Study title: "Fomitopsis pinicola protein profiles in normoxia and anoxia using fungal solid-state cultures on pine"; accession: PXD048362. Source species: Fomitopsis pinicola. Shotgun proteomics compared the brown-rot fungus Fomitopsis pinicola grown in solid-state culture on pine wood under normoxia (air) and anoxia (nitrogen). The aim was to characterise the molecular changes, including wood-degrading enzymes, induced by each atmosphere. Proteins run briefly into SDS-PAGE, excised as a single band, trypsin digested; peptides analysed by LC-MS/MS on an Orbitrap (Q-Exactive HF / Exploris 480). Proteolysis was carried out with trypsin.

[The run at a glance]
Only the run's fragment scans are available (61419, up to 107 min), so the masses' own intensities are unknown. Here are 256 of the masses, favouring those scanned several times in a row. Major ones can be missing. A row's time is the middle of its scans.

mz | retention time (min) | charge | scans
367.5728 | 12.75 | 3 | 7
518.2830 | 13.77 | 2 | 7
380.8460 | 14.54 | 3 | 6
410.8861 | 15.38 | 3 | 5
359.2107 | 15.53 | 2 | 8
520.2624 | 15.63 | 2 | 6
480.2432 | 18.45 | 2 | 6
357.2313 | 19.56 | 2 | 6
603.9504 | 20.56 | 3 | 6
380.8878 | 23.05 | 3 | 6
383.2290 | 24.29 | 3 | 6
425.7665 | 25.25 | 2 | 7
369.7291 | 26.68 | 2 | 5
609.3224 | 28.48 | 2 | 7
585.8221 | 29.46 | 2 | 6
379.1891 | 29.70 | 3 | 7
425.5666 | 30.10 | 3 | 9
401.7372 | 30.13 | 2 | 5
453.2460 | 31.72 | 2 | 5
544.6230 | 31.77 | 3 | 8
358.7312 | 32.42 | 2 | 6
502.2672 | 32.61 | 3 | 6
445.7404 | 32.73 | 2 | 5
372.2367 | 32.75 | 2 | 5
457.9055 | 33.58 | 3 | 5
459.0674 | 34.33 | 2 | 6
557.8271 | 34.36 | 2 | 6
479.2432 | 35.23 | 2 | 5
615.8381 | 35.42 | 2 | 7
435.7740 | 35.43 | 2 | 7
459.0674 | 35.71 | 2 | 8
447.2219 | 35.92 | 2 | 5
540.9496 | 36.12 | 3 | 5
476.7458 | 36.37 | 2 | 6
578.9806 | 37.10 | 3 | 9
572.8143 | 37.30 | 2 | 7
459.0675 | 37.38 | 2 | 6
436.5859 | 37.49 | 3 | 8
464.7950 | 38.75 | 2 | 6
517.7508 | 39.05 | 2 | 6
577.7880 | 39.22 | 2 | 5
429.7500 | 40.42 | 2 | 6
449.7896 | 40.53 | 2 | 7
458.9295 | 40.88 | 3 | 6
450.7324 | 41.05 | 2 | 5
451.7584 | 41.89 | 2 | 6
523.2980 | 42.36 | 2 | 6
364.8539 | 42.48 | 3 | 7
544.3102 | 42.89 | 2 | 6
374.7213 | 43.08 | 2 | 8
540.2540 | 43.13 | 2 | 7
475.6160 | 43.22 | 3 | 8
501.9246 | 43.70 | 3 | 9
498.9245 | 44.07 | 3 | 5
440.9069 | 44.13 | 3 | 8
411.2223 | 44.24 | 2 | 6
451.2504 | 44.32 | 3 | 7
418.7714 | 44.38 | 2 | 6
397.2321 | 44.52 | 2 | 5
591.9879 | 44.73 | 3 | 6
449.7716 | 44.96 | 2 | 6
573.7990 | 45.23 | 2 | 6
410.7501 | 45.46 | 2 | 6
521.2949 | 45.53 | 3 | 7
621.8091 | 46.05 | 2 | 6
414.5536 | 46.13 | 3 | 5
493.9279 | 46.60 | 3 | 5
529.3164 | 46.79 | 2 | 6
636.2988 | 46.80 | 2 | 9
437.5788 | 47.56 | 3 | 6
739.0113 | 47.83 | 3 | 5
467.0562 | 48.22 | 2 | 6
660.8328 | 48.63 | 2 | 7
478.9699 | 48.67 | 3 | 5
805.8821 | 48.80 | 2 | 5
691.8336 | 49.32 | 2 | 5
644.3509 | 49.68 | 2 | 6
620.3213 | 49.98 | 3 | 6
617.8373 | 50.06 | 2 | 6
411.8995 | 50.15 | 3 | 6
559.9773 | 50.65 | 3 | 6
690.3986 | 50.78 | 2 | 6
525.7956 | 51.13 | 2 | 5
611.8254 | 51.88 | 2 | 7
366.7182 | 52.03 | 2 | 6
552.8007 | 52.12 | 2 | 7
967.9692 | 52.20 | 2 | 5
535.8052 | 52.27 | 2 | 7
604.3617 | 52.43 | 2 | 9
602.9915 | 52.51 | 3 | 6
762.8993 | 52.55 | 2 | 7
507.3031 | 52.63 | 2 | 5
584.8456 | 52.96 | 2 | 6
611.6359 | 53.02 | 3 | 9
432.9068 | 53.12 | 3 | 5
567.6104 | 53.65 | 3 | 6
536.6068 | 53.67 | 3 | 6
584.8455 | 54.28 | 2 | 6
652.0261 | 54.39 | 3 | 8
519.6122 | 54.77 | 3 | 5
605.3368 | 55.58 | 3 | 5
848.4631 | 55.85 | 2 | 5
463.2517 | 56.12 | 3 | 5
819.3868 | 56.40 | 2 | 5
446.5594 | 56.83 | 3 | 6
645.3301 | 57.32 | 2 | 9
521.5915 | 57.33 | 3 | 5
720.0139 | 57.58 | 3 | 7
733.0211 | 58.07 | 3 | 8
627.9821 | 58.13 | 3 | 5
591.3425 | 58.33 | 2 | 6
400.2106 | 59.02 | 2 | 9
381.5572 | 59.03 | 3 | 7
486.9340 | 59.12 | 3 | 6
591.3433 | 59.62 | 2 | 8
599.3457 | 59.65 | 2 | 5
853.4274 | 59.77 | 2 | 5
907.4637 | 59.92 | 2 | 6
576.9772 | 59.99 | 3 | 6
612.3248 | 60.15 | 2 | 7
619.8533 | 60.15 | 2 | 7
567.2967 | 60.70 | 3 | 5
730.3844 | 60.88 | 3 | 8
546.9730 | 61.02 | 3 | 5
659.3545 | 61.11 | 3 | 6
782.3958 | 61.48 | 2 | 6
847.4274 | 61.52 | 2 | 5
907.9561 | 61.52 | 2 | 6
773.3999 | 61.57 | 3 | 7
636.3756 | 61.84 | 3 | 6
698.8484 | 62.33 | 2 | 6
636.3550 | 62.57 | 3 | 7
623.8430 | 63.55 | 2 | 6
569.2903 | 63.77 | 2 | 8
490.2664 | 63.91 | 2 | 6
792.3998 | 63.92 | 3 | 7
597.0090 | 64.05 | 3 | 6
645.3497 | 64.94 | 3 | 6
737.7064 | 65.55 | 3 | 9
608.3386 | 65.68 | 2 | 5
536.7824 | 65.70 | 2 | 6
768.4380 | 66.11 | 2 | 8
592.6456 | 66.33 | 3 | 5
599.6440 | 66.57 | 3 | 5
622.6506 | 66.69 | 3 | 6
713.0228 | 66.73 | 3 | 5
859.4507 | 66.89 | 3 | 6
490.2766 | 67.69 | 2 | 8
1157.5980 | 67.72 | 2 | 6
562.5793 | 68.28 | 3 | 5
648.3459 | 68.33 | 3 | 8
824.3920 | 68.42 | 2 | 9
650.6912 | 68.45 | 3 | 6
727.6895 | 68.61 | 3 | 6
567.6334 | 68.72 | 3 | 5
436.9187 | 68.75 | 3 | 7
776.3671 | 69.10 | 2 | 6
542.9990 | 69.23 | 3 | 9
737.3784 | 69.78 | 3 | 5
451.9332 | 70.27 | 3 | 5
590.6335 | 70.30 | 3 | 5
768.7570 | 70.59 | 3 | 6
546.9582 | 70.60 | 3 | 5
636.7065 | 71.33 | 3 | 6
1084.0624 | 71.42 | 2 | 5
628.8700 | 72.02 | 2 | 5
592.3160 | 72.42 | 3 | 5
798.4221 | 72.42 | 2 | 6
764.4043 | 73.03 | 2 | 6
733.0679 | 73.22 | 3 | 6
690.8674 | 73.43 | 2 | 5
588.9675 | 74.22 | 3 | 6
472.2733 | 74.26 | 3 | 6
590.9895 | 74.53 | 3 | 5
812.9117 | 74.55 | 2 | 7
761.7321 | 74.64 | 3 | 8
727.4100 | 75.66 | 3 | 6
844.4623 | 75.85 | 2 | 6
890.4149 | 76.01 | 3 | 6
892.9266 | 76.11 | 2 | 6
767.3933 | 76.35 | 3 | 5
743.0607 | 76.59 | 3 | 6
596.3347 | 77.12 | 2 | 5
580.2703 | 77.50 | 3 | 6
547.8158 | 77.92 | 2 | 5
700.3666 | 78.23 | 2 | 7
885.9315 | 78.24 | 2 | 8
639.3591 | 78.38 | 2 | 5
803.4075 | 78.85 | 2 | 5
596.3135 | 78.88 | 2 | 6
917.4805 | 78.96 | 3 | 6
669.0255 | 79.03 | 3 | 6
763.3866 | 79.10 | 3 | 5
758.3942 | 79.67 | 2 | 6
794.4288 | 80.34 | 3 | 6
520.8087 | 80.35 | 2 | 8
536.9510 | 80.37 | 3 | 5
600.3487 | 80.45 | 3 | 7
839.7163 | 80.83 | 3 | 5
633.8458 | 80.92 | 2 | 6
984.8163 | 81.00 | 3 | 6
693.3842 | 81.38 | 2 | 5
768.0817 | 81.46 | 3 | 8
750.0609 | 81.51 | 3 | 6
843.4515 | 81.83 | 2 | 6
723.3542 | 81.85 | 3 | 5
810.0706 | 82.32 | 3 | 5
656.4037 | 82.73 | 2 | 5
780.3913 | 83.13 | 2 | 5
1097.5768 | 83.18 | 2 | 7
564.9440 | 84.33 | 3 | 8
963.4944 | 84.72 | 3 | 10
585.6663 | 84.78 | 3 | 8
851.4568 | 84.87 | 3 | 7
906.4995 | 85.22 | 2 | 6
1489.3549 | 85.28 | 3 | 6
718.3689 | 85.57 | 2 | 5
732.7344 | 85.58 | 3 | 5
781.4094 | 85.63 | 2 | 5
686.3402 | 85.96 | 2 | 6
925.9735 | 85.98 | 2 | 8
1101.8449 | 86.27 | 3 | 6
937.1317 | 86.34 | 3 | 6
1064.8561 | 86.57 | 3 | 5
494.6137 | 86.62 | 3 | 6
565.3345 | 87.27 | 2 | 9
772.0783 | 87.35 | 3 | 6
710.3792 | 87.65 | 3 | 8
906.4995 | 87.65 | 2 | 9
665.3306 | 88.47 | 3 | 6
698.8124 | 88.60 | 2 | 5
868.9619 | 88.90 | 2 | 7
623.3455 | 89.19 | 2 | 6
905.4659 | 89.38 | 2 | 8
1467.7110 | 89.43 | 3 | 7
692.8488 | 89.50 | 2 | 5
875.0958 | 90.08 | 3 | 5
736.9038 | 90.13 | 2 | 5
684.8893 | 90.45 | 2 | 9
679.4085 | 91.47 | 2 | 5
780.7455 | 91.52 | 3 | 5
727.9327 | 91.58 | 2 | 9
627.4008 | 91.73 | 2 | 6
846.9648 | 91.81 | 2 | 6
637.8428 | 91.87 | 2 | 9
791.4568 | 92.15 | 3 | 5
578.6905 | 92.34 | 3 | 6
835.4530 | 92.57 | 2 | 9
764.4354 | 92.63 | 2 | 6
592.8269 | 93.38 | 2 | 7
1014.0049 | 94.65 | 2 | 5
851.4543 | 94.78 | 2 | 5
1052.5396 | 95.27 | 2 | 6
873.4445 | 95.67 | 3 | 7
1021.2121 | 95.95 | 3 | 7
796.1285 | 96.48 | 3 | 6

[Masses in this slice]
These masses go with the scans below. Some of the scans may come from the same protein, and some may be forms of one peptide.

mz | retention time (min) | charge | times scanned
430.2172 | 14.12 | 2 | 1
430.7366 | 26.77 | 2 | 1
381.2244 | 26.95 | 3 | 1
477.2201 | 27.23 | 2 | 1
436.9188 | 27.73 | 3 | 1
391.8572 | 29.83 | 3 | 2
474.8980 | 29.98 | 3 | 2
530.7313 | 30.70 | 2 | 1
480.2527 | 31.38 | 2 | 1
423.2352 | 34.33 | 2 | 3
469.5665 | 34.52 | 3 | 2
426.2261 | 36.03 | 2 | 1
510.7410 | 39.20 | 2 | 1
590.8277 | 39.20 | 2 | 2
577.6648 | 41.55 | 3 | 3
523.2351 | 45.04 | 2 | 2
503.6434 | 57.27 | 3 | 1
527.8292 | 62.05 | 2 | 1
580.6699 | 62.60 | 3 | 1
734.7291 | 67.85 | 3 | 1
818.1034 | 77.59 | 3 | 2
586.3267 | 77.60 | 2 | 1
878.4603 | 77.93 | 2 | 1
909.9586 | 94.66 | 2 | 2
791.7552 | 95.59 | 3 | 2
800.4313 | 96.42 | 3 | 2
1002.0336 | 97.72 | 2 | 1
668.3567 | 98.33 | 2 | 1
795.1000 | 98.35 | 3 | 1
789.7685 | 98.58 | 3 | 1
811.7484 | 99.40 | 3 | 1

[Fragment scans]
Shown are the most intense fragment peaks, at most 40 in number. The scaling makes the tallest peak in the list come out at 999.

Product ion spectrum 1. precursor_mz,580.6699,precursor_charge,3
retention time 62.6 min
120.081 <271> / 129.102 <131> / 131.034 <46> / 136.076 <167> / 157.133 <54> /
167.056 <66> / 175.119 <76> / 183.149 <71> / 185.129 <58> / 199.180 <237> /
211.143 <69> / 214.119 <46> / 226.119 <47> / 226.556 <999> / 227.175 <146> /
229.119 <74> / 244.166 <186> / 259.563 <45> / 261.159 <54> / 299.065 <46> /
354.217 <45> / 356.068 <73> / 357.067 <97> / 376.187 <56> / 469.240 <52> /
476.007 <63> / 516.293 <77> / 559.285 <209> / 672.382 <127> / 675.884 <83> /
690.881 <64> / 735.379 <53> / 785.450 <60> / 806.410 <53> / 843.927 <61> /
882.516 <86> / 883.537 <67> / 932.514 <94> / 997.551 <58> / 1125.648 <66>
Interpreted peaks:
244.17,y2
672.38,y6
882.52,y8
997.55,y9
1125.65,y10
675.88,y12 2+
227.18,b2
129.10,y1-H2O
199.18,a2
469.24,internal-PQKD
136.08,immonium Y
First choice: IIYPQKDPILSDLPK (99%)
Protein: BTB domain-containing protein (FOMPIDRAFT_1047392, S8FXR5, Fomitopsis schrenkii)

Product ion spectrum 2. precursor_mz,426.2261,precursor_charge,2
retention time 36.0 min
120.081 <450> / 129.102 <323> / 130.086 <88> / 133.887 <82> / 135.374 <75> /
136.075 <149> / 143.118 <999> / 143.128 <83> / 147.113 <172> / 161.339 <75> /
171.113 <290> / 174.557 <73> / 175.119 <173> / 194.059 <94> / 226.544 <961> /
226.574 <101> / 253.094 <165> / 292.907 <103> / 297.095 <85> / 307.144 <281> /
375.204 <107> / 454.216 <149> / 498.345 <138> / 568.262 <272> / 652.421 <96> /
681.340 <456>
Interpreted peaks:
147.11,y1
307.14,y2
454.22,y3
568.26,y4
681.34,y5
171.11,b2
129.10,y1-H2O
130.09,y1-NH3
143.12,a2
375.20,internal-LNF
120.08,immonium F
First choice: AVLNFC[Carbamidomethyl]K (99%)
Protein: Importin N-terminal domain-containing protein (FOMPIDRAFT_1037743, S8E389, Fomitopsis schrenkii)

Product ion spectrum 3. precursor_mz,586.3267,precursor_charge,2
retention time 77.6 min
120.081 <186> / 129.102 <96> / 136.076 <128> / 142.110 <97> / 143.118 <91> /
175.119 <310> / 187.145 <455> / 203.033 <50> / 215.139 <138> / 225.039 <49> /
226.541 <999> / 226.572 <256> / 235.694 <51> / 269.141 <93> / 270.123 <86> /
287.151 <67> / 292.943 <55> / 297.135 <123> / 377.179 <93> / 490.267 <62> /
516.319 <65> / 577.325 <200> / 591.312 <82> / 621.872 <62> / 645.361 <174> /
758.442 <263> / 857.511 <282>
Interpreted peaks:
175.12,y1
516.32,y4
645.36,y5
758.44,y6
857.51,y7
297.14,b2-H2O
287.15,a2
577.33,precursor-H2O 2+
First choice: QWVLEEVIR (99%)
Protein: Selenoprotein O (FOMPIDRAFT_1111018, S8G626, Fomitopsis schrenkii)

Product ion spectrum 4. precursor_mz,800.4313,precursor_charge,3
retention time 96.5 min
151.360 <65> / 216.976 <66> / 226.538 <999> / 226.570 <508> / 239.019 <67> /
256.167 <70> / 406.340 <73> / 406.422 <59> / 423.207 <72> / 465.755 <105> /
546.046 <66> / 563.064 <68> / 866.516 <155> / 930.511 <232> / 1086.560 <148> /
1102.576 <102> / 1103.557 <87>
Interpreted peaks:
930.51,y8
465.76,y8 2+
1086.56,b13
First choice: LALAGSM[Oxidation]AGGIAGLVGNPGEILM[Oxidation]VR (60%)
Protein: Mitochondrial carrier (FOMPIDRAFT_1133094, S8DV41, Fomitopsis schrenkii), if the peptide is right

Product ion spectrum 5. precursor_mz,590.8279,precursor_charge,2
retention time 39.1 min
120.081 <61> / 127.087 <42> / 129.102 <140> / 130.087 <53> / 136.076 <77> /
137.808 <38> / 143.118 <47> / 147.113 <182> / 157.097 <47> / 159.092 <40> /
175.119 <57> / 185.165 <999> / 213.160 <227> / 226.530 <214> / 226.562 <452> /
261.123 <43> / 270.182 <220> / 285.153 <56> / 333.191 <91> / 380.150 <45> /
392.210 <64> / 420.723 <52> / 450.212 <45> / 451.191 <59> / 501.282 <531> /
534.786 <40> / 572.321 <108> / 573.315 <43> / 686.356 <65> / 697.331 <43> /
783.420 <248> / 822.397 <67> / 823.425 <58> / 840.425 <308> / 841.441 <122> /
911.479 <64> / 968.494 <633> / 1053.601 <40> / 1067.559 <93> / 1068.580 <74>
Interpreted peaks:
147.11,y1
333.19,y2
501.28,y4
572.32,y5
686.36,y6
783.42,y7
392.21,y7 2+
840.43,y8
420.72,y8 2+
911.48,y9
968.49,y10
1067.56,y11
213.16,b2
270.18,b3
129.10,y1-H2O
130.09,y1-NH3
185.17,a2
157.10,internal-VG
285.15,internal-VGAG
159.09,immonium W
First choice: IVGAGPNAPAWK (99%)
Protein: Mitochondrial carrier (FOMPIDRAFT_1133094, S8DV41, Fomitopsis schrenkii)

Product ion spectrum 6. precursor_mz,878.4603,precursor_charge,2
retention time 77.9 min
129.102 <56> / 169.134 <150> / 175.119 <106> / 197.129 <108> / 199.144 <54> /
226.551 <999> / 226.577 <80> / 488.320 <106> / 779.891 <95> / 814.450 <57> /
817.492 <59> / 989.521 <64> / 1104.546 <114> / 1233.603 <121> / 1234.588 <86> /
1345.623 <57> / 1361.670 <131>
Interpreted peaks:
175.12,y1
488.32,y4
817.49,y7
989.52,y9
1104.55,y10
1233.60,y11
1361.67,y12
199.14,b2
First choice: VVPVQEDGDTLDSLLR (99%)
Protein: BTB domain-containing protein (FOMPIDRAFT_1047392, S8FXR5, Fomitopsis schrenkii)

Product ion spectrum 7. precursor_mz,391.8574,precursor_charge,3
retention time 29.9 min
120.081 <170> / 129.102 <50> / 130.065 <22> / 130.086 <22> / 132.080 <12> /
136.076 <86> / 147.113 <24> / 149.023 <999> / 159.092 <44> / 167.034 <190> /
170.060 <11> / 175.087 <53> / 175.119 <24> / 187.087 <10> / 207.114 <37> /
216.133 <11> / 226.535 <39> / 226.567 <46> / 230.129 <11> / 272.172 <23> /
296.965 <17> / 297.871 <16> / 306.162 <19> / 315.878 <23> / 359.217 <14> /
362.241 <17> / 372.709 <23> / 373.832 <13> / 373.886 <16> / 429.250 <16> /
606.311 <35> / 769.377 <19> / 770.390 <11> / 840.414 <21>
Interpreted peaks:
147.11,y1
362.24,y3
606.31,y5
769.38,y6
840.41,y7
129.10,y1-H2O
130.09,y1-NH3
306.16,a2
120.08,immonium F
136.08,immonium Y
159.09,immonium W
First choice: FWAYDESKK (98%)
Protein: Mitochondrial carrier (FOMPIDRAFT_1133094, S8DV41, Fomitopsis schrenkii)

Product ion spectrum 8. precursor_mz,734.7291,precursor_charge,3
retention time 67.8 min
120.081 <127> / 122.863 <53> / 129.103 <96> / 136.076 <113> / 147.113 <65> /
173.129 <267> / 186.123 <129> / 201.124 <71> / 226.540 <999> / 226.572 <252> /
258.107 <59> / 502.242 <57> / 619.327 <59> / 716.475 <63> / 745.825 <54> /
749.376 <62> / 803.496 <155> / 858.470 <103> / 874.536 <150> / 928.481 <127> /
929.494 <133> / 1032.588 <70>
Interpreted peaks:
716.48,y6
803.50,y7
874.54,y8
1032.59,y10
201.12,b2
928.48,b8
173.13,a2
First choice: TVEDRDVIQNGTASLTTIIR (90%)
Protein: Importin N-terminal domain-containing protein (FOMPIDRAFT_1037743, S8E389, Fomitopsis schrenkii)

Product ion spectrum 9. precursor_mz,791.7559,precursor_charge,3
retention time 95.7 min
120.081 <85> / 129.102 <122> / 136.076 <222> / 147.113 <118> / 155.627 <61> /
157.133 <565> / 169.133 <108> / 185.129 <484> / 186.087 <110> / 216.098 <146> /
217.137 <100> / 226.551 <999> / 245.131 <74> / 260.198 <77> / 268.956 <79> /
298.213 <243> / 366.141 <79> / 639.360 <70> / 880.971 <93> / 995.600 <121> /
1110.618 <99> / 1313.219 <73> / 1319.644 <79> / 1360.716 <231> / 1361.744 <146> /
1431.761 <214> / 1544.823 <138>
Interpreted peaks:
147.11,y1
260.20,y2
995.60,y8
1110.62,y9
1360.72,y11
1431.76,y12
1544.82,y13
185.13,b2
298.21,b3
129.10,y1-H2O
157.13,a2
186.09,internal-NA
216.10,internal-SQ
217.14,internal-LM-CO
245.13,internal-LM
120.08,immonium F
136.08,immonium Y
First choice: AILMNASQLASYDFFKAELLK (90%)
Protein: Mitochondrial carrier (FOMPIDRAFT_1133094, S8DV41, Fomitopsis schrenkii)

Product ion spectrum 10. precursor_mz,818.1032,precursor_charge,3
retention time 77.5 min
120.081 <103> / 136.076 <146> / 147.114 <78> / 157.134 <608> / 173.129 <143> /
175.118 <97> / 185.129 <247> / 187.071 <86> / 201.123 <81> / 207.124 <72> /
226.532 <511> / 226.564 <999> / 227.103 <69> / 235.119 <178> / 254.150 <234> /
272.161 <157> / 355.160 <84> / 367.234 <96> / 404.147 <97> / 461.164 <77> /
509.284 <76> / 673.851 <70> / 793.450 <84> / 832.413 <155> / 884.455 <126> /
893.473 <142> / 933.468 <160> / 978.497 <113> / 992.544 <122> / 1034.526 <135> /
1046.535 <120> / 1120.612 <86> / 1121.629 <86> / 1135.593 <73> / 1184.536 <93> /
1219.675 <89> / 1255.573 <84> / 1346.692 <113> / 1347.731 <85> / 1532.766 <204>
Interpreted peaks:
147.11,y1
793.45,y6
1219.68,y10
1532.77,y13
1034.53,y18 2+
185.13,b2
272.16,b3
509.28,b10 2+
254.15,b3-H2O
367.23,b4-H2O
157.13,a2
136.08,immonium Y
First choice: AISILSTPHPSEPDTIYELQLK (90%)
Protein: Selenoprotein O (FOMPIDRAFT_1111018, S8G626, Fomitopsis schrenkii)

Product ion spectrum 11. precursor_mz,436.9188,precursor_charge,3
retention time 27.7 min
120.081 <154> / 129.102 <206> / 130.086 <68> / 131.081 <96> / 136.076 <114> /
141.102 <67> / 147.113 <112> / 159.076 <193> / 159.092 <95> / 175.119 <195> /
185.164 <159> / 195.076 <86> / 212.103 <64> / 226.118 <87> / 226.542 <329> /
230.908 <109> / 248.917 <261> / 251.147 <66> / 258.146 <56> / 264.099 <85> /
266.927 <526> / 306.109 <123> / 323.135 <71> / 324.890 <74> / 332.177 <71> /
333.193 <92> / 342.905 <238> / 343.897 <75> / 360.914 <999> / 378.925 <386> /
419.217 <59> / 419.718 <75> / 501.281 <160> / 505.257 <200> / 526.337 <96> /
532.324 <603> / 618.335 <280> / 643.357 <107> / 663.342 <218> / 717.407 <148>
Interpreted peaks: none made
First choice: unidentified

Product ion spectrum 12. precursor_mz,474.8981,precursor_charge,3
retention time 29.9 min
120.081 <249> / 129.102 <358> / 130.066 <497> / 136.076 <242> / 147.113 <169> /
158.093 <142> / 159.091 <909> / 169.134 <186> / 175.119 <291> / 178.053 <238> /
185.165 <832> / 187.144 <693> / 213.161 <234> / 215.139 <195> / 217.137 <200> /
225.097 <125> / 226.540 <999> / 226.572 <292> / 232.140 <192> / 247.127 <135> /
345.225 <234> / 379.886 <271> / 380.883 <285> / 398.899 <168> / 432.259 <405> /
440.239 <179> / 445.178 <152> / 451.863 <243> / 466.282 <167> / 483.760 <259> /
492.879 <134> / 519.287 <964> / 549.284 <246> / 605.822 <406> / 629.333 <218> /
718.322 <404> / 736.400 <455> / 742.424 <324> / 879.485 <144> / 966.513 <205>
Interpreted peaks:
175.12,y1
232.14,y2
345.23,y3
432.26,y4
519.29,y5
718.32,b6
158.09,y1-NH3
159.09,immonium W
First choice: M[Oxidation]VREEGWSSLGR (99%)
Protein: Mitochondrial carrier (FOMPIDRAFT_1133094, S8DV41, Fomitopsis schrenkii)

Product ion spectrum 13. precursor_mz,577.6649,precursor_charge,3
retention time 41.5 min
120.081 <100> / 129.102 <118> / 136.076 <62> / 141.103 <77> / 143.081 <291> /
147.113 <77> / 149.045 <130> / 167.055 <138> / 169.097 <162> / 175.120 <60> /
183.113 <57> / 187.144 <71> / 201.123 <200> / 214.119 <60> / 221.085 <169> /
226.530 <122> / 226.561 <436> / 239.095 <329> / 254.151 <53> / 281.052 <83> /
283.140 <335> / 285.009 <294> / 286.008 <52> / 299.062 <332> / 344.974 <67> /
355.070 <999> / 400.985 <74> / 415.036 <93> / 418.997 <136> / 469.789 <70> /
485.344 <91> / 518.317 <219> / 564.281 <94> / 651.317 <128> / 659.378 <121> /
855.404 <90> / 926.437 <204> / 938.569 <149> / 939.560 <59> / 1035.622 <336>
Interpreted peaks:
147.11,y1
485.34,y4
938.57,y9
469.79,y9 2+
1035.62,y10
518.32,y10 2+
659.38,y13 2+
143.08,b2
214.12,b3
129.10,y1-H2O
283.14,b4-H2O
First choice: AAASLPANPPADVAPLKK (90%)
Protein: Mitochondrial carrier (FOMPIDRAFT_1133094, S8DV41, Fomitopsis schrenkii)

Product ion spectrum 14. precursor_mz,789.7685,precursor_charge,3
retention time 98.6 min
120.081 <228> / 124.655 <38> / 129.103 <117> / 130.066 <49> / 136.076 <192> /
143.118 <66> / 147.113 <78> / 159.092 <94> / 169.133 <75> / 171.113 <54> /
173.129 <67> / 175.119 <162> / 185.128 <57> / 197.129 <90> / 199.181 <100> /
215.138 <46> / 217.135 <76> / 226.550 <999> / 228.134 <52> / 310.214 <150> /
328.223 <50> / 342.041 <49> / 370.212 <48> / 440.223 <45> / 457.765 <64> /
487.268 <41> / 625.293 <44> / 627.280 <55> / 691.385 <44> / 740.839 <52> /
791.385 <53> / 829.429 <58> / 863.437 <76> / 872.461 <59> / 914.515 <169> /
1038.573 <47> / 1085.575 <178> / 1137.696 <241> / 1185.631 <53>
Interpreted peaks:
175.12,y1
914.52,y8
457.77,y8 2+
1085.58,y10
185.13,b2
829.43,b10
First choice: LALAGSMAGGIAGLVGNPGEILMVR (60%)
Protein: Mitochondrial carrier (FOMPIDRAFT_1133094, S8DV41, Fomitopsis schrenkii), if the peptide is right

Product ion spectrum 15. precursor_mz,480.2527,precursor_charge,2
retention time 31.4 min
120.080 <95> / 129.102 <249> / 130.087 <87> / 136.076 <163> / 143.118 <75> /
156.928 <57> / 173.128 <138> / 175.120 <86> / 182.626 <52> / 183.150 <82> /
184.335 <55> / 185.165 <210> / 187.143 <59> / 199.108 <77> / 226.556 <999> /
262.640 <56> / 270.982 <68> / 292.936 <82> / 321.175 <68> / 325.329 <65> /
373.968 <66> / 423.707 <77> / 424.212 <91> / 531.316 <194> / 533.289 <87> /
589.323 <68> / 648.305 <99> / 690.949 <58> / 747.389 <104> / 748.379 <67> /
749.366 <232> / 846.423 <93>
Interpreted peaks:
175.12,y1
533.29,y4
648.31,y5
749.37,y6
846.42,y7
423.71,y7 2+
183.15,a2
First choice: LPTDVVC[Carbamidomethyl]R (99%)
Protein: BTB domain-containing protein (FOMPIDRAFT_1047392, S8FXR5, Fomitopsis schrenkii)

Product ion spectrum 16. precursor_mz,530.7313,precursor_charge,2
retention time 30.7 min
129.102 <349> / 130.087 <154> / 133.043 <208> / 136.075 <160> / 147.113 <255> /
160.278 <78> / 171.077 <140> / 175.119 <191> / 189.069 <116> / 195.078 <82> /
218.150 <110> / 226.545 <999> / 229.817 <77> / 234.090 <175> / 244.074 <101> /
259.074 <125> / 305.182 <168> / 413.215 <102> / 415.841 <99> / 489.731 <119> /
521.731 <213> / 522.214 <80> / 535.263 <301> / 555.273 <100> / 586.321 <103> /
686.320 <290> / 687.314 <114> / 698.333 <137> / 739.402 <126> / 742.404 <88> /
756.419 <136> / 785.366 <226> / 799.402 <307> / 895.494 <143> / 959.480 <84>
Interpreted peaks:
175.12,y1
535.26,y4
698.33,y5
785.37,y6
259.07,b2-NH3
521.73,precursor-H2O 2+
522.21,precursor-NH3 2+
133.04,immonium C(cam)
136.08,immonium Y
First choice: QM[Oxidation]SYSLC[Carbamidomethyl]R (99%)
Protein: Mitochondrial carrier (FOMPIDRAFT_1133094, S8DV41, Fomitopsis schrenkii)

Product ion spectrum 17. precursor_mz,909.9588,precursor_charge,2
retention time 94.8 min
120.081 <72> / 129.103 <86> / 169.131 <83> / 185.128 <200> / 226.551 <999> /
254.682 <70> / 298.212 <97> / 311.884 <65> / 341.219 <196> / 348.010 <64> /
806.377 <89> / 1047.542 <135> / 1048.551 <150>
Relative to scan 9, this peptide measures about 554.34 Da lighter. Recurring here: scan 9's b2 and b3. Shifted by that mass: that scan's y11 to 806.38 (y6 here).
Interpreted peaks:
806.38,y6
185.13,b2
298.21,b3
129.10,y1-H2O
120.08,immonium F
First choice: AILMNASQLASYDFFK (60%)
Protein: Mitochondrial carrier (FOMPIDRAFT_1133094, S8DV41, Fomitopsis schrenkii), if the peptide is right

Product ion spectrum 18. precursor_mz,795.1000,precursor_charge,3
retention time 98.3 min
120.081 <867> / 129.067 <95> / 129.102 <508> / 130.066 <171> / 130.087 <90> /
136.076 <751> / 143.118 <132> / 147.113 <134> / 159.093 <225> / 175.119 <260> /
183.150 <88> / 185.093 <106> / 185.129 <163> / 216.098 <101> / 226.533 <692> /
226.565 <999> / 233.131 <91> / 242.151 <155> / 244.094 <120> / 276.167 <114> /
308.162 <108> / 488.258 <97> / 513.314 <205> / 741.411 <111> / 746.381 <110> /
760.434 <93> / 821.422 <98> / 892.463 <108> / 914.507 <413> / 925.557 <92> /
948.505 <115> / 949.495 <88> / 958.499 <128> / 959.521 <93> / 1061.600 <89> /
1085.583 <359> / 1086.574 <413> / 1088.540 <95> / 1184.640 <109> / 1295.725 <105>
Interpreted peaks:
175.12,y1
760.43,y6
914.51,y8
1085.58,y10
1184.64,y11
185.13,b2
958.50,b11
1086.57,b13
216.10,internal-AGS
242.15,internal-LAG
First choice: LALAGSM[Oxidation]AGGIAGLVGNPGEILMVR (90%)
Protein: Mitochondrial carrier (FOMPIDRAFT_1133094, S8DV41, Fomitopsis schrenkii)

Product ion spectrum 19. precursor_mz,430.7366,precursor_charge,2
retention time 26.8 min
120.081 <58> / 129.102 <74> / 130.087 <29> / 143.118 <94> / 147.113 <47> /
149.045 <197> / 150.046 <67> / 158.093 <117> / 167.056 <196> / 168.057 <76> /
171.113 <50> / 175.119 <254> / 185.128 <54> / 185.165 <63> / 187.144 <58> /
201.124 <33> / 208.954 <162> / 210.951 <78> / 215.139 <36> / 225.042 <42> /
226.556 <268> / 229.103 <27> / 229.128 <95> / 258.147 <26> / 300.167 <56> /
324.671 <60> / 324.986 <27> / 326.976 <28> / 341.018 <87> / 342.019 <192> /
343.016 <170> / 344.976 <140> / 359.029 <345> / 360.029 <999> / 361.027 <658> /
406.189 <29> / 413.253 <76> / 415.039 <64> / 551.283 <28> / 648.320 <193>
Interpreted peaks:
175.12,y1
406.19,y3
648.32,y5
158.09,y1-NH3
229.13,y2-NH3
185.17,a2
First choice: LVLEC[Carbamidomethyl]AR (25%)
Protein: Selenoprotein O (FOMPIDRAFT_1111018, S8G626, Fomitopsis schrenkii), if the peptide is right

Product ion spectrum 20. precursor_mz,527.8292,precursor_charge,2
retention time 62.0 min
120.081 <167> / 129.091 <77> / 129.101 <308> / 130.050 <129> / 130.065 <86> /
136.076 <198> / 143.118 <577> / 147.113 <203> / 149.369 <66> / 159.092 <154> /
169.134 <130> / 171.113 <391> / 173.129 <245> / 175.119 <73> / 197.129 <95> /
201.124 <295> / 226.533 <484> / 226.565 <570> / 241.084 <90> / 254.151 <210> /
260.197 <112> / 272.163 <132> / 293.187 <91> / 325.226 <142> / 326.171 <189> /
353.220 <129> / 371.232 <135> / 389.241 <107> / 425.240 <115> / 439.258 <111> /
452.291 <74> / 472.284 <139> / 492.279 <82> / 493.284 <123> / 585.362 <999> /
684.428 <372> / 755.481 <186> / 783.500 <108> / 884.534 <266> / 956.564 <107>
Interpreted peaks:
147.11,y1
260.20,y2
389.24,y3
585.36,y5
293.19,y5 2+
684.43,y6
783.50,y7
884.53,y8
171.11,b2
272.16,b3
371.23,b4
129.10,y1-H2O
254.15,b3-H2O
353.22,b4-H2O
452.29,b5-H2O
143.12,a2
169.13,internal-VP-CO
173.13,internal-TV-CO
197.13,internal-VP
201.12,internal-TV
326.17,internal-PVE
425.24,internal-VPVE
439.26,internal-PVEL
First choice: GLTVVPVELK (99%)
Protein: Importin N-terminal domain-containing protein (FOMPIDRAFT_1037743, S8E389, Fomitopsis schrenkii)

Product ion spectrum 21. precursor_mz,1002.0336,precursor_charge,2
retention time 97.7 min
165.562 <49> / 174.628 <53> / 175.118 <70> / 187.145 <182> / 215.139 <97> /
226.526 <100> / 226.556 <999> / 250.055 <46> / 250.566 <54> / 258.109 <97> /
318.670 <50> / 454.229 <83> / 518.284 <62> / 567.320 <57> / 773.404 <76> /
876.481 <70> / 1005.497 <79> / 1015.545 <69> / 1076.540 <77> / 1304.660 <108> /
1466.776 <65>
Interpreted peaks:
518.28,y4
876.48,y8
1005.50,y9
1076.54,y10
1304.66,y12
258.11,b3
454.23,b5-H2O
567.32,b6-H2O
1466.78,b15-H2O
First choice: AGELTLIDIAEGTTVEELK selected as M+1 (90%)
Protein: Succinyl-CoA:3-ketoacid-coenzyme A transferase (DAEQUDRAFT_728202, A0A165PFV9, Daedalea quercina)

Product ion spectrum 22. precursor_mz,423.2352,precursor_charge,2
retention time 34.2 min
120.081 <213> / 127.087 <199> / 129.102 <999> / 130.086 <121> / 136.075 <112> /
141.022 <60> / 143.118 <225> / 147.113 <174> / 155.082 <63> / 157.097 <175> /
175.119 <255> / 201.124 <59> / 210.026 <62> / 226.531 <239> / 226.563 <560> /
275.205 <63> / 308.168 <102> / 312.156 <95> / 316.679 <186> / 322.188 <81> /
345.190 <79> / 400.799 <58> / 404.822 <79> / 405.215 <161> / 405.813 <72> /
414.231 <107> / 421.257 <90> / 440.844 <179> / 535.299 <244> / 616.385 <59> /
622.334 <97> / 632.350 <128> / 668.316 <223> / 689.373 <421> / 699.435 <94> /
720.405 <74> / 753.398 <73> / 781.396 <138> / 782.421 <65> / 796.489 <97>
Interpreted peaks:
175.12,y1
322.19,y2
421.26,y3
535.30,y4
632.35,y5
316.68,y5 2+
689.37,y6
345.19,y6 2+
157.10,b2
308.17,y5-NH3 2+
129.10,a2
414.23,precursor-H2O 2+
127.09,internal-GP-CO
155.08,internal-GP
120.08,immonium F
First choice: GVGPNVFR (99%)
Protein: Mitochondrial carrier (FOMPIDRAFT_1133094, S8DV41, Fomitopsis schrenkii)

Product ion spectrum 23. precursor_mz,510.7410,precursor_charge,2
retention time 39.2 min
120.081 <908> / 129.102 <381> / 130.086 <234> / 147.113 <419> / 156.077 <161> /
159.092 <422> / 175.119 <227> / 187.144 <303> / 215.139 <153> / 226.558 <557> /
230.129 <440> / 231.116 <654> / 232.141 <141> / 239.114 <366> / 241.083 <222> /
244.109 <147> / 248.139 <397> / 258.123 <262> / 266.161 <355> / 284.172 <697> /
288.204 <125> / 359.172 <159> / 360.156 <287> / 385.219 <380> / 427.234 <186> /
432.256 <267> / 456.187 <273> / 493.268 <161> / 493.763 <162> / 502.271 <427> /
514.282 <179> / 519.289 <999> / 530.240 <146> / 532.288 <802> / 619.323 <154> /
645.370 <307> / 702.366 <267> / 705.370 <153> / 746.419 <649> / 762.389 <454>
Relative to scan 12, this peptide measures about 402.21 Da lighter. Recurring here: that scan's y1, y2, y4 and y5.
Interpreted peaks:
175.12,y1
232.14,y2
432.26,y4
519.29,y5
705.37,y6
762.39,y7
241.08,b2-H2O
159.09,immonium W
First choice: EEGWSSLGR (99%)
Protein: Mitochondrial carrier (FOMPIDRAFT_1133094, S8DV41, Fomitopsis schrenkii)
Another precursor seems to contribute: QFTLFTHK, charge 2, m/z 511.28; its peaks: y1 147.11, y2 284.17, y3 385.22, y4 532.29, y5 645.37, y6 746.42

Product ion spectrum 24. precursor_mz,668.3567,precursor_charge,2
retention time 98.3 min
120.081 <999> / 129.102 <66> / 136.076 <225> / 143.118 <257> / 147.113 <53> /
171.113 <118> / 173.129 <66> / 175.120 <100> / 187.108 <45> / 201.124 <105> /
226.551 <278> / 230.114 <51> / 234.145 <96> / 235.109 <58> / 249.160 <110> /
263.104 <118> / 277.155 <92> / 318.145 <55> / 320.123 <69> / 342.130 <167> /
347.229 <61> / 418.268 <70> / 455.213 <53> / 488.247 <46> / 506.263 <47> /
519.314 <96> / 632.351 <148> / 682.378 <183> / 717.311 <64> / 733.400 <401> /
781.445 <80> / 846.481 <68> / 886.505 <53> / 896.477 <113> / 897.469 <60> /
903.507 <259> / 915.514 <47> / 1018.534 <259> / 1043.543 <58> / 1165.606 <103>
Interpreted peaks:
175.12,y1
632.35,y5
733.40,y6
846.48,y7
903.51,y8
1018.53,y9
1165.61,y10
171.11,b2
143.12,a2
235.11,internal-FD-CO
263.10,internal-FD
320.12,internal-FDG
120.08,immonium F
First choice: GLFDGITGTWLR (99%)
Protein: Mitochondrial carrier (FOMPIDRAFT_1133094, S8DV41, Fomitopsis schrenkii)

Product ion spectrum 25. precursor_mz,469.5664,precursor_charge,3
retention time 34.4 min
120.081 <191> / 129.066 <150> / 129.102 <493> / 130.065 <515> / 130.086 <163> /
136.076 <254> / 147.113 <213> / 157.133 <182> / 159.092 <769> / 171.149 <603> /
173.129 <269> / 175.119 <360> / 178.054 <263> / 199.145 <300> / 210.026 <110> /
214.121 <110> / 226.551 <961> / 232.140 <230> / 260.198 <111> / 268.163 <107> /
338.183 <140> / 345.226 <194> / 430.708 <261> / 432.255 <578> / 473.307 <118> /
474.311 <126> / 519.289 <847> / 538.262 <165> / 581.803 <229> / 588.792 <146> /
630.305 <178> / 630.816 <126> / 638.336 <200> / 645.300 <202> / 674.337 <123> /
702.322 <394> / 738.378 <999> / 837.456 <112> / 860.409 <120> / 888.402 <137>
Against scan 12, the neutral mass is about 16.00 Da lighter. Shared peaks include that scan's y1, y2, y3, y4 and y5. Shifted by that mass: scan 12's b6 to 702.32.
Interpreted peaks:
175.12,y1
232.14,y2
345.23,y3
432.26,y4
519.29,y5
588.79,y10 2+
645.30,b5
702.32,b6
888.40,b7
860.41,a7
159.09,immonium W
First choice: MVREEGWSSLGR (99%)
Protein: Mitochondrial carrier (FOMPIDRAFT_1133094, S8DV41, Fomitopsis schrenkii)

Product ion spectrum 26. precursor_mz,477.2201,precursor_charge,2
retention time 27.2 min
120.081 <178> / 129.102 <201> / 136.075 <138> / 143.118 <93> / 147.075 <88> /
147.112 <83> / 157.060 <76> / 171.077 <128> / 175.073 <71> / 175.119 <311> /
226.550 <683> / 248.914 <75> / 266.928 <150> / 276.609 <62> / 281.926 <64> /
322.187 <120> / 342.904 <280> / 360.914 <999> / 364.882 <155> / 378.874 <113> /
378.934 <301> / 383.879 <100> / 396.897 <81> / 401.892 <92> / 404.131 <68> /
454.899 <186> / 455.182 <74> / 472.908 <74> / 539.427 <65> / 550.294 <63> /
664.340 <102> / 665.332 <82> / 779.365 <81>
Interpreted peaks:
175.12,y1
322.19,y2
550.29,y4
664.34,y5
779.37,y6
175.07,b2
157.06,b2-H2O
147.08,a2
120.08,immonium F
First choice: SSDNIDFR (99%)
Protein: BTB domain-containing protein (FOMPIDRAFT_1047392, S8FXR5, Fomitopsis schrenkii)

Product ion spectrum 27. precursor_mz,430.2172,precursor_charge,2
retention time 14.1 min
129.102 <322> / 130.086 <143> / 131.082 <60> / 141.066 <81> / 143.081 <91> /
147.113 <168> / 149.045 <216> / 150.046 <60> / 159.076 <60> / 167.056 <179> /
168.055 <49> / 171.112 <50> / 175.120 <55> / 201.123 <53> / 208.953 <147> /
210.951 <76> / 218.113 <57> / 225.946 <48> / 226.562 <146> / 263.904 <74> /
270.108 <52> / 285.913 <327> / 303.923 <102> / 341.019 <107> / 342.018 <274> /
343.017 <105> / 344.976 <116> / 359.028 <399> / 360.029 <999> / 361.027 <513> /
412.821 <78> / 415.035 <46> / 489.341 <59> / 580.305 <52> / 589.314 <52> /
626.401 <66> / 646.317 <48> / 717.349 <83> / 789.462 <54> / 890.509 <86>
Interpreted peaks:
175.12,y1
646.32,y5
717.35,y6
143.08,b2
First choice: AAADELNR (90%)
Protein: BTB domain-containing protein (FOMPIDRAFT_1047392, S8FXR5, Fomitopsis schrenkii)
Another precursor seems to contribute: LGTETYHTLKK, charge 3, m/z 430.91; its peaks: y1 147.11, b2 171.11, y4 489.34, y5 626.40, y6 789.46, y7 890.51

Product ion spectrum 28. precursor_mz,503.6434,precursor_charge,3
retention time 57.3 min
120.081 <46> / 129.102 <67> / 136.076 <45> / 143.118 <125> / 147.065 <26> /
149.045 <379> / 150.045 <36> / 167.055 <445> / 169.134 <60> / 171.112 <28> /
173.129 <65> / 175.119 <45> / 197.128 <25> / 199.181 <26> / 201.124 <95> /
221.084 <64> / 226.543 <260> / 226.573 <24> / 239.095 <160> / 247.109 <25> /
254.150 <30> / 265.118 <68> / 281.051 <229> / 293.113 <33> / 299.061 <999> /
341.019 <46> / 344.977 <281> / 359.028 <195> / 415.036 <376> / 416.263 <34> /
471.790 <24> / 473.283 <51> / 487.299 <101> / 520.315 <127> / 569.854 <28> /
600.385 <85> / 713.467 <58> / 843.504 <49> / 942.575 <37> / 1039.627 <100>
Against scan 20, this peptide measures about 454.26 Da heavier. Recurring here: that scan's b2. Shifted by that mass, divided by the ion's charge: scan 20's y3 to 843.50 (y7 here), y5 to 1039.63 (y9 here), y5 2+ to 520.32 (y9 2+ here).
Interpreted peaks:
175.12,y1
416.26,y3
473.28,y4
843.50,y7
942.58,y8
471.79,y8 2+
1039.63,y9
520.32,y9 2+
569.85,y10 2+
171.11,b2
254.15,b3-H2O
143.12,a2
First choice: GLTVVPVELKGQLR (90%)
Protein: Importin N-terminal domain-containing protein (FOMPIDRAFT_1037743, S8E389, Fomitopsis schrenkii)

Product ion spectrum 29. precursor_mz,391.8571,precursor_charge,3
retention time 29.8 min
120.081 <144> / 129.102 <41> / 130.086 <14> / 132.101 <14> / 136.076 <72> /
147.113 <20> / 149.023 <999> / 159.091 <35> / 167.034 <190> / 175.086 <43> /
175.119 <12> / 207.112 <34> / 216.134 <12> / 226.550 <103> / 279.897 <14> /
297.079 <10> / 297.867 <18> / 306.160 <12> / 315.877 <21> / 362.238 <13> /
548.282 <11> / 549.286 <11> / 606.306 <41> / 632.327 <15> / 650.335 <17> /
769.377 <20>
Same precursor as scan 7 and at about the same time. The peaks in common include that scan's y1, y3, y5 and y6.
Interpreted peaks:
147.11,y1
362.24,y3
606.31,y5
769.38,y6
129.10,y1-H2O
130.09,y1-NH3
306.16,a2
120.08,immonium F
136.08,immonium Y
159.09,immonium W
First choice: FWAYDESKK (99%)
Protein: Mitochondrial carrier (FOMPIDRAFT_1133094, S8DV41, Fomitopsis schrenkii)

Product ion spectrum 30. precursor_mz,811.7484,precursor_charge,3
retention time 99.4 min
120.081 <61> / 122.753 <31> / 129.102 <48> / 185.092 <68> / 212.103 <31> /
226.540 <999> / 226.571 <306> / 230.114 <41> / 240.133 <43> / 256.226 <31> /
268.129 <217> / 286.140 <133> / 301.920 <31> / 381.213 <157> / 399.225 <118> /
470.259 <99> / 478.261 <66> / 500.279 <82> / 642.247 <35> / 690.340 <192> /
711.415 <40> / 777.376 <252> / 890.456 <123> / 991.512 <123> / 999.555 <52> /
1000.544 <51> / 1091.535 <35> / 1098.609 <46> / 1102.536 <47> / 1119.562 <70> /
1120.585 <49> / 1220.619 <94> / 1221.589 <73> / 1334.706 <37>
Interpreted peaks:
478.26,y4
690.34,y6
777.38,y7
890.46,y8
991.51,y9
1119.56,y10
1220.62,y11
185.09,b2
286.14,b3
399.23,b4
470.26,b5
711.42,b7
1102.54,y10-NH3
268.13,b3-H2O
381.21,b4-H2O
212.10,internal-TQ-H2O
230.11,internal-TQ
First choice: [Acetyl]-AATLAQLTQC[Carbamidomethyl]LTQTLSPDTTTR (99%)
Protein: Importin N-terminal domain-containing protein (FOMPIDRAFT_1037743, S8E389, Fomitopsis schrenkii)

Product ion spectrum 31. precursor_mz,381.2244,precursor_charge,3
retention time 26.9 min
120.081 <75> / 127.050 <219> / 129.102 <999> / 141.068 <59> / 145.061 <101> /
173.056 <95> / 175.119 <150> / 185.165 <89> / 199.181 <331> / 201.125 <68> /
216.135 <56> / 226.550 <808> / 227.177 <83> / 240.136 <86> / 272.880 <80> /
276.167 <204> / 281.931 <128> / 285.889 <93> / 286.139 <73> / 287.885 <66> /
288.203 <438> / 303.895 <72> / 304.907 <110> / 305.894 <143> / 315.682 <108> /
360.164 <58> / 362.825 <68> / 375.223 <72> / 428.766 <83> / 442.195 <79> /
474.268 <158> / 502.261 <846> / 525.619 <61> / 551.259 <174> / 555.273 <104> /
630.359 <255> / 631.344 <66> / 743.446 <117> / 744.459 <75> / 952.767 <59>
Interpreted peaks:
175.12,y1
276.17,y2
502.26,y4
630.36,y5
315.68,y5 2+
743.45,y6
428.77,y7 2+
173.06,b2
286.14,b3
145.06,a2
375.22,precursor-H2O 3+
First choice: GDLIIKPETR (99%)
Protein: Importin N-terminal domain-containing protein (FOMPIDRAFT_1037743, S8E389, Fomitopsis schrenkii)

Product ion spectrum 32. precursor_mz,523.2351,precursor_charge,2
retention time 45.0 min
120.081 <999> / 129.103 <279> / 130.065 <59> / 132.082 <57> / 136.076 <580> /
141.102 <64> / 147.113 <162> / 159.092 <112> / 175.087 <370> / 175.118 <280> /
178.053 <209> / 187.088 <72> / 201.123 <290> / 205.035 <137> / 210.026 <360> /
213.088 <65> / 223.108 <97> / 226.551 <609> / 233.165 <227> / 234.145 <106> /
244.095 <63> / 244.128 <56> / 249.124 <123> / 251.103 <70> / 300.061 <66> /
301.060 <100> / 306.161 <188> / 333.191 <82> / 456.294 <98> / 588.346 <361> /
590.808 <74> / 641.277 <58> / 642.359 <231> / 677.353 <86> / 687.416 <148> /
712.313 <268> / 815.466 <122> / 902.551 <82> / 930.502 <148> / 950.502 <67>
Relative to scan 29, this peptide measures about 128.09 Da lighter. Recurring here: scan 29's y1. Shifted by that mass: scan 29's y3 to 234.15 (y2 here), y6 to 641.28 (y5 here).
Interpreted peaks:
147.11,y1
234.15,y2
641.28,y5
712.31,y6
129.10,y1-H2O
306.16,a2
120.08,immonium F
136.08,immonium Y
159.09,immonium W
First choice: FWAYDESK (95%)
Protein: Mitochondrial carrier (FOMPIDRAFT_1133094, S8DV41, Fomitopsis schrenkii)

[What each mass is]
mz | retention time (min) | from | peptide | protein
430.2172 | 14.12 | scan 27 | AAADELNR | BTB domain-containing protein (S8FXR5)
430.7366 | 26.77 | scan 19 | LVLEC[Carbamidomethyl]AR (only a guess) | Selenoprotein O (S8G626), if the peptide is right
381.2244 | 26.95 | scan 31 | GDLIIKPETR | Importin N-terminal domain-containing protein (S8E389)
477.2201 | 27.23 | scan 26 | SSDNIDFR | BTB domain-containing protein (S8FXR5)
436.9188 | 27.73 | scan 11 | unknown | -
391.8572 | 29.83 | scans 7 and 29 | FWAYDESKK | Mitochondrial carrier (S8DV41)
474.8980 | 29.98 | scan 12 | M[Oxidation]VREEGWSSLGR | Mitochondrial carrier (S8DV41)
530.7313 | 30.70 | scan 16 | QM[Oxidation]SYSLC[Carbamidomethyl]R | Mitochondrial carrier (S8DV41)
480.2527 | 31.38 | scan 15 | LPTDVVC[Carbamidomethyl]R | BTB domain-containing protein (S8FXR5)
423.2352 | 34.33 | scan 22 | GVGPNVFR | Mitochondrial carrier (S8DV41)
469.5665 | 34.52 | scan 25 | MVREEGWSSLGR | Mitochondrial carrier (S8DV41)
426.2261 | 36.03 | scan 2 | AVLNFC[Carbamidomethyl]K | Importin N-terminal domain-containing protein (S8E389)
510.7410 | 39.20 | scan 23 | EEGWSSLGR | Mitochondrial carrier (S8DV41)
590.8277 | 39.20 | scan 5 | IVGAGPNAPAWK | Mitochondrial carrier (S8DV41)
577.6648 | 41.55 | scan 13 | AAASLPANPPADVAPLKK | Mitochondrial carrier (S8DV41)
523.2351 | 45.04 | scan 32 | FWAYDESK | Mitochondrial carrier (S8DV41)
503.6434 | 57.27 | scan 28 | GLTVVPVELKGQLR | Importin N-terminal domain-containing protein (S8E389)
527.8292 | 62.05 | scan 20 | GLTVVPVELK | Importin N-terminal domain-containing protein (S8E389)
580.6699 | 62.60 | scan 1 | IIYPQKDPILSDLPK | BTB domain-containing protein (S8FXR5)
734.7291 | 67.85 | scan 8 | TVEDRDVIQNGTASLTTIIR | Importin N-terminal domain-containing protein (S8E389)
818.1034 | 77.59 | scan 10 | AISILSTPHPSEPDTIYELQLK | Selenoprotein O (S8G626)
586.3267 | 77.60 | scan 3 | QWVLEEVIR | Selenoprotein O (S8G626)
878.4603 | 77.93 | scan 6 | VVPVQEDGDTLDSLLR | BTB domain-containing protein (S8FXR5)
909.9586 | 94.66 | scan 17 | AILMNASQLASYDFFK (uncertain) | Mitochondrial carrier (S8DV41), if the peptide is right
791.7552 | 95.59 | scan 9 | AILMNASQLASYDFFKAELLK | Mitochondrial carrier (S8DV41)
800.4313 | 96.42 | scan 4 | LALAGSM[Oxidation]AGGIAGLVGNPGEILM[Oxidation]VR (uncertain) | Mitochondrial carrier (S8DV41), if the peptide is right
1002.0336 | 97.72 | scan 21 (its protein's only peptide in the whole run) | AGELTLIDIAEGTTVEELK selected as M+1 | Succinyl-CoA:3-ketoacid-coenzyme A transferase (A0A165PFV9) (rests on one peptide)
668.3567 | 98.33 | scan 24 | GLFDGITGTWLR | Mitochondrial carrier (S8DV41)
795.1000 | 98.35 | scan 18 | LALAGSM[Oxidation]AGGIAGLVGNPGEILMVR | Mitochondrial carrier (S8DV41)
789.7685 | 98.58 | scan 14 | LALAGSMAGGIAGLVGNPGEILMVR (uncertain) | Mitochondrial carrier (S8DV41), if the peptide is right
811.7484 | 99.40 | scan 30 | [Acetyl]-AATLAQLTQC[Carbamidomethyl]LTQTLSPDTTTR | Importin N-terminal domain-containing protein (S8E389)

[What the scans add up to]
- Scans 1, 6, 15, 26 and 27: 5 peptides of BTB domain-containing protein (FOMPIDRAFT_1047392, S8FXR5, Fomitopsis schrenkii). These scans cover residues 30-37, 77-107, 157-164 and 241-248 of its 1054 residues.
- Scans 2, 8, 20, 28, 30 and 31: 6 peptides of Importin N-terminal domain-containing protein (FOMPIDRAFT_1037743, S8E389, Fomitopsis schrenkii). These scans cover residues 2-23, 86-99, 545-551, 708-727 and 885-894 of its 1049 residues.
- Scans 3 and 10: 2 peptides of Selenoprotein O (FOMPIDRAFT_1111018, S8G626, Fomitopsis schrenkii). These scans cover residues 226-247 and 630-638 of its 703 residues. Scan 19 may belong here too.
- Scans 5, 7, 9, 12, 13, 16, 18, 22, 23, 24, 25, 29 and 32: 11 peptides of Mitochondrial carrier (FOMPIDRAFT_1133094, S8DV41, Fomitopsis schrenkii). These scans cover residues 7-24, 77-142 and 167-207 of its 308 residues. Scans 4, 14 and 17 may belong here too.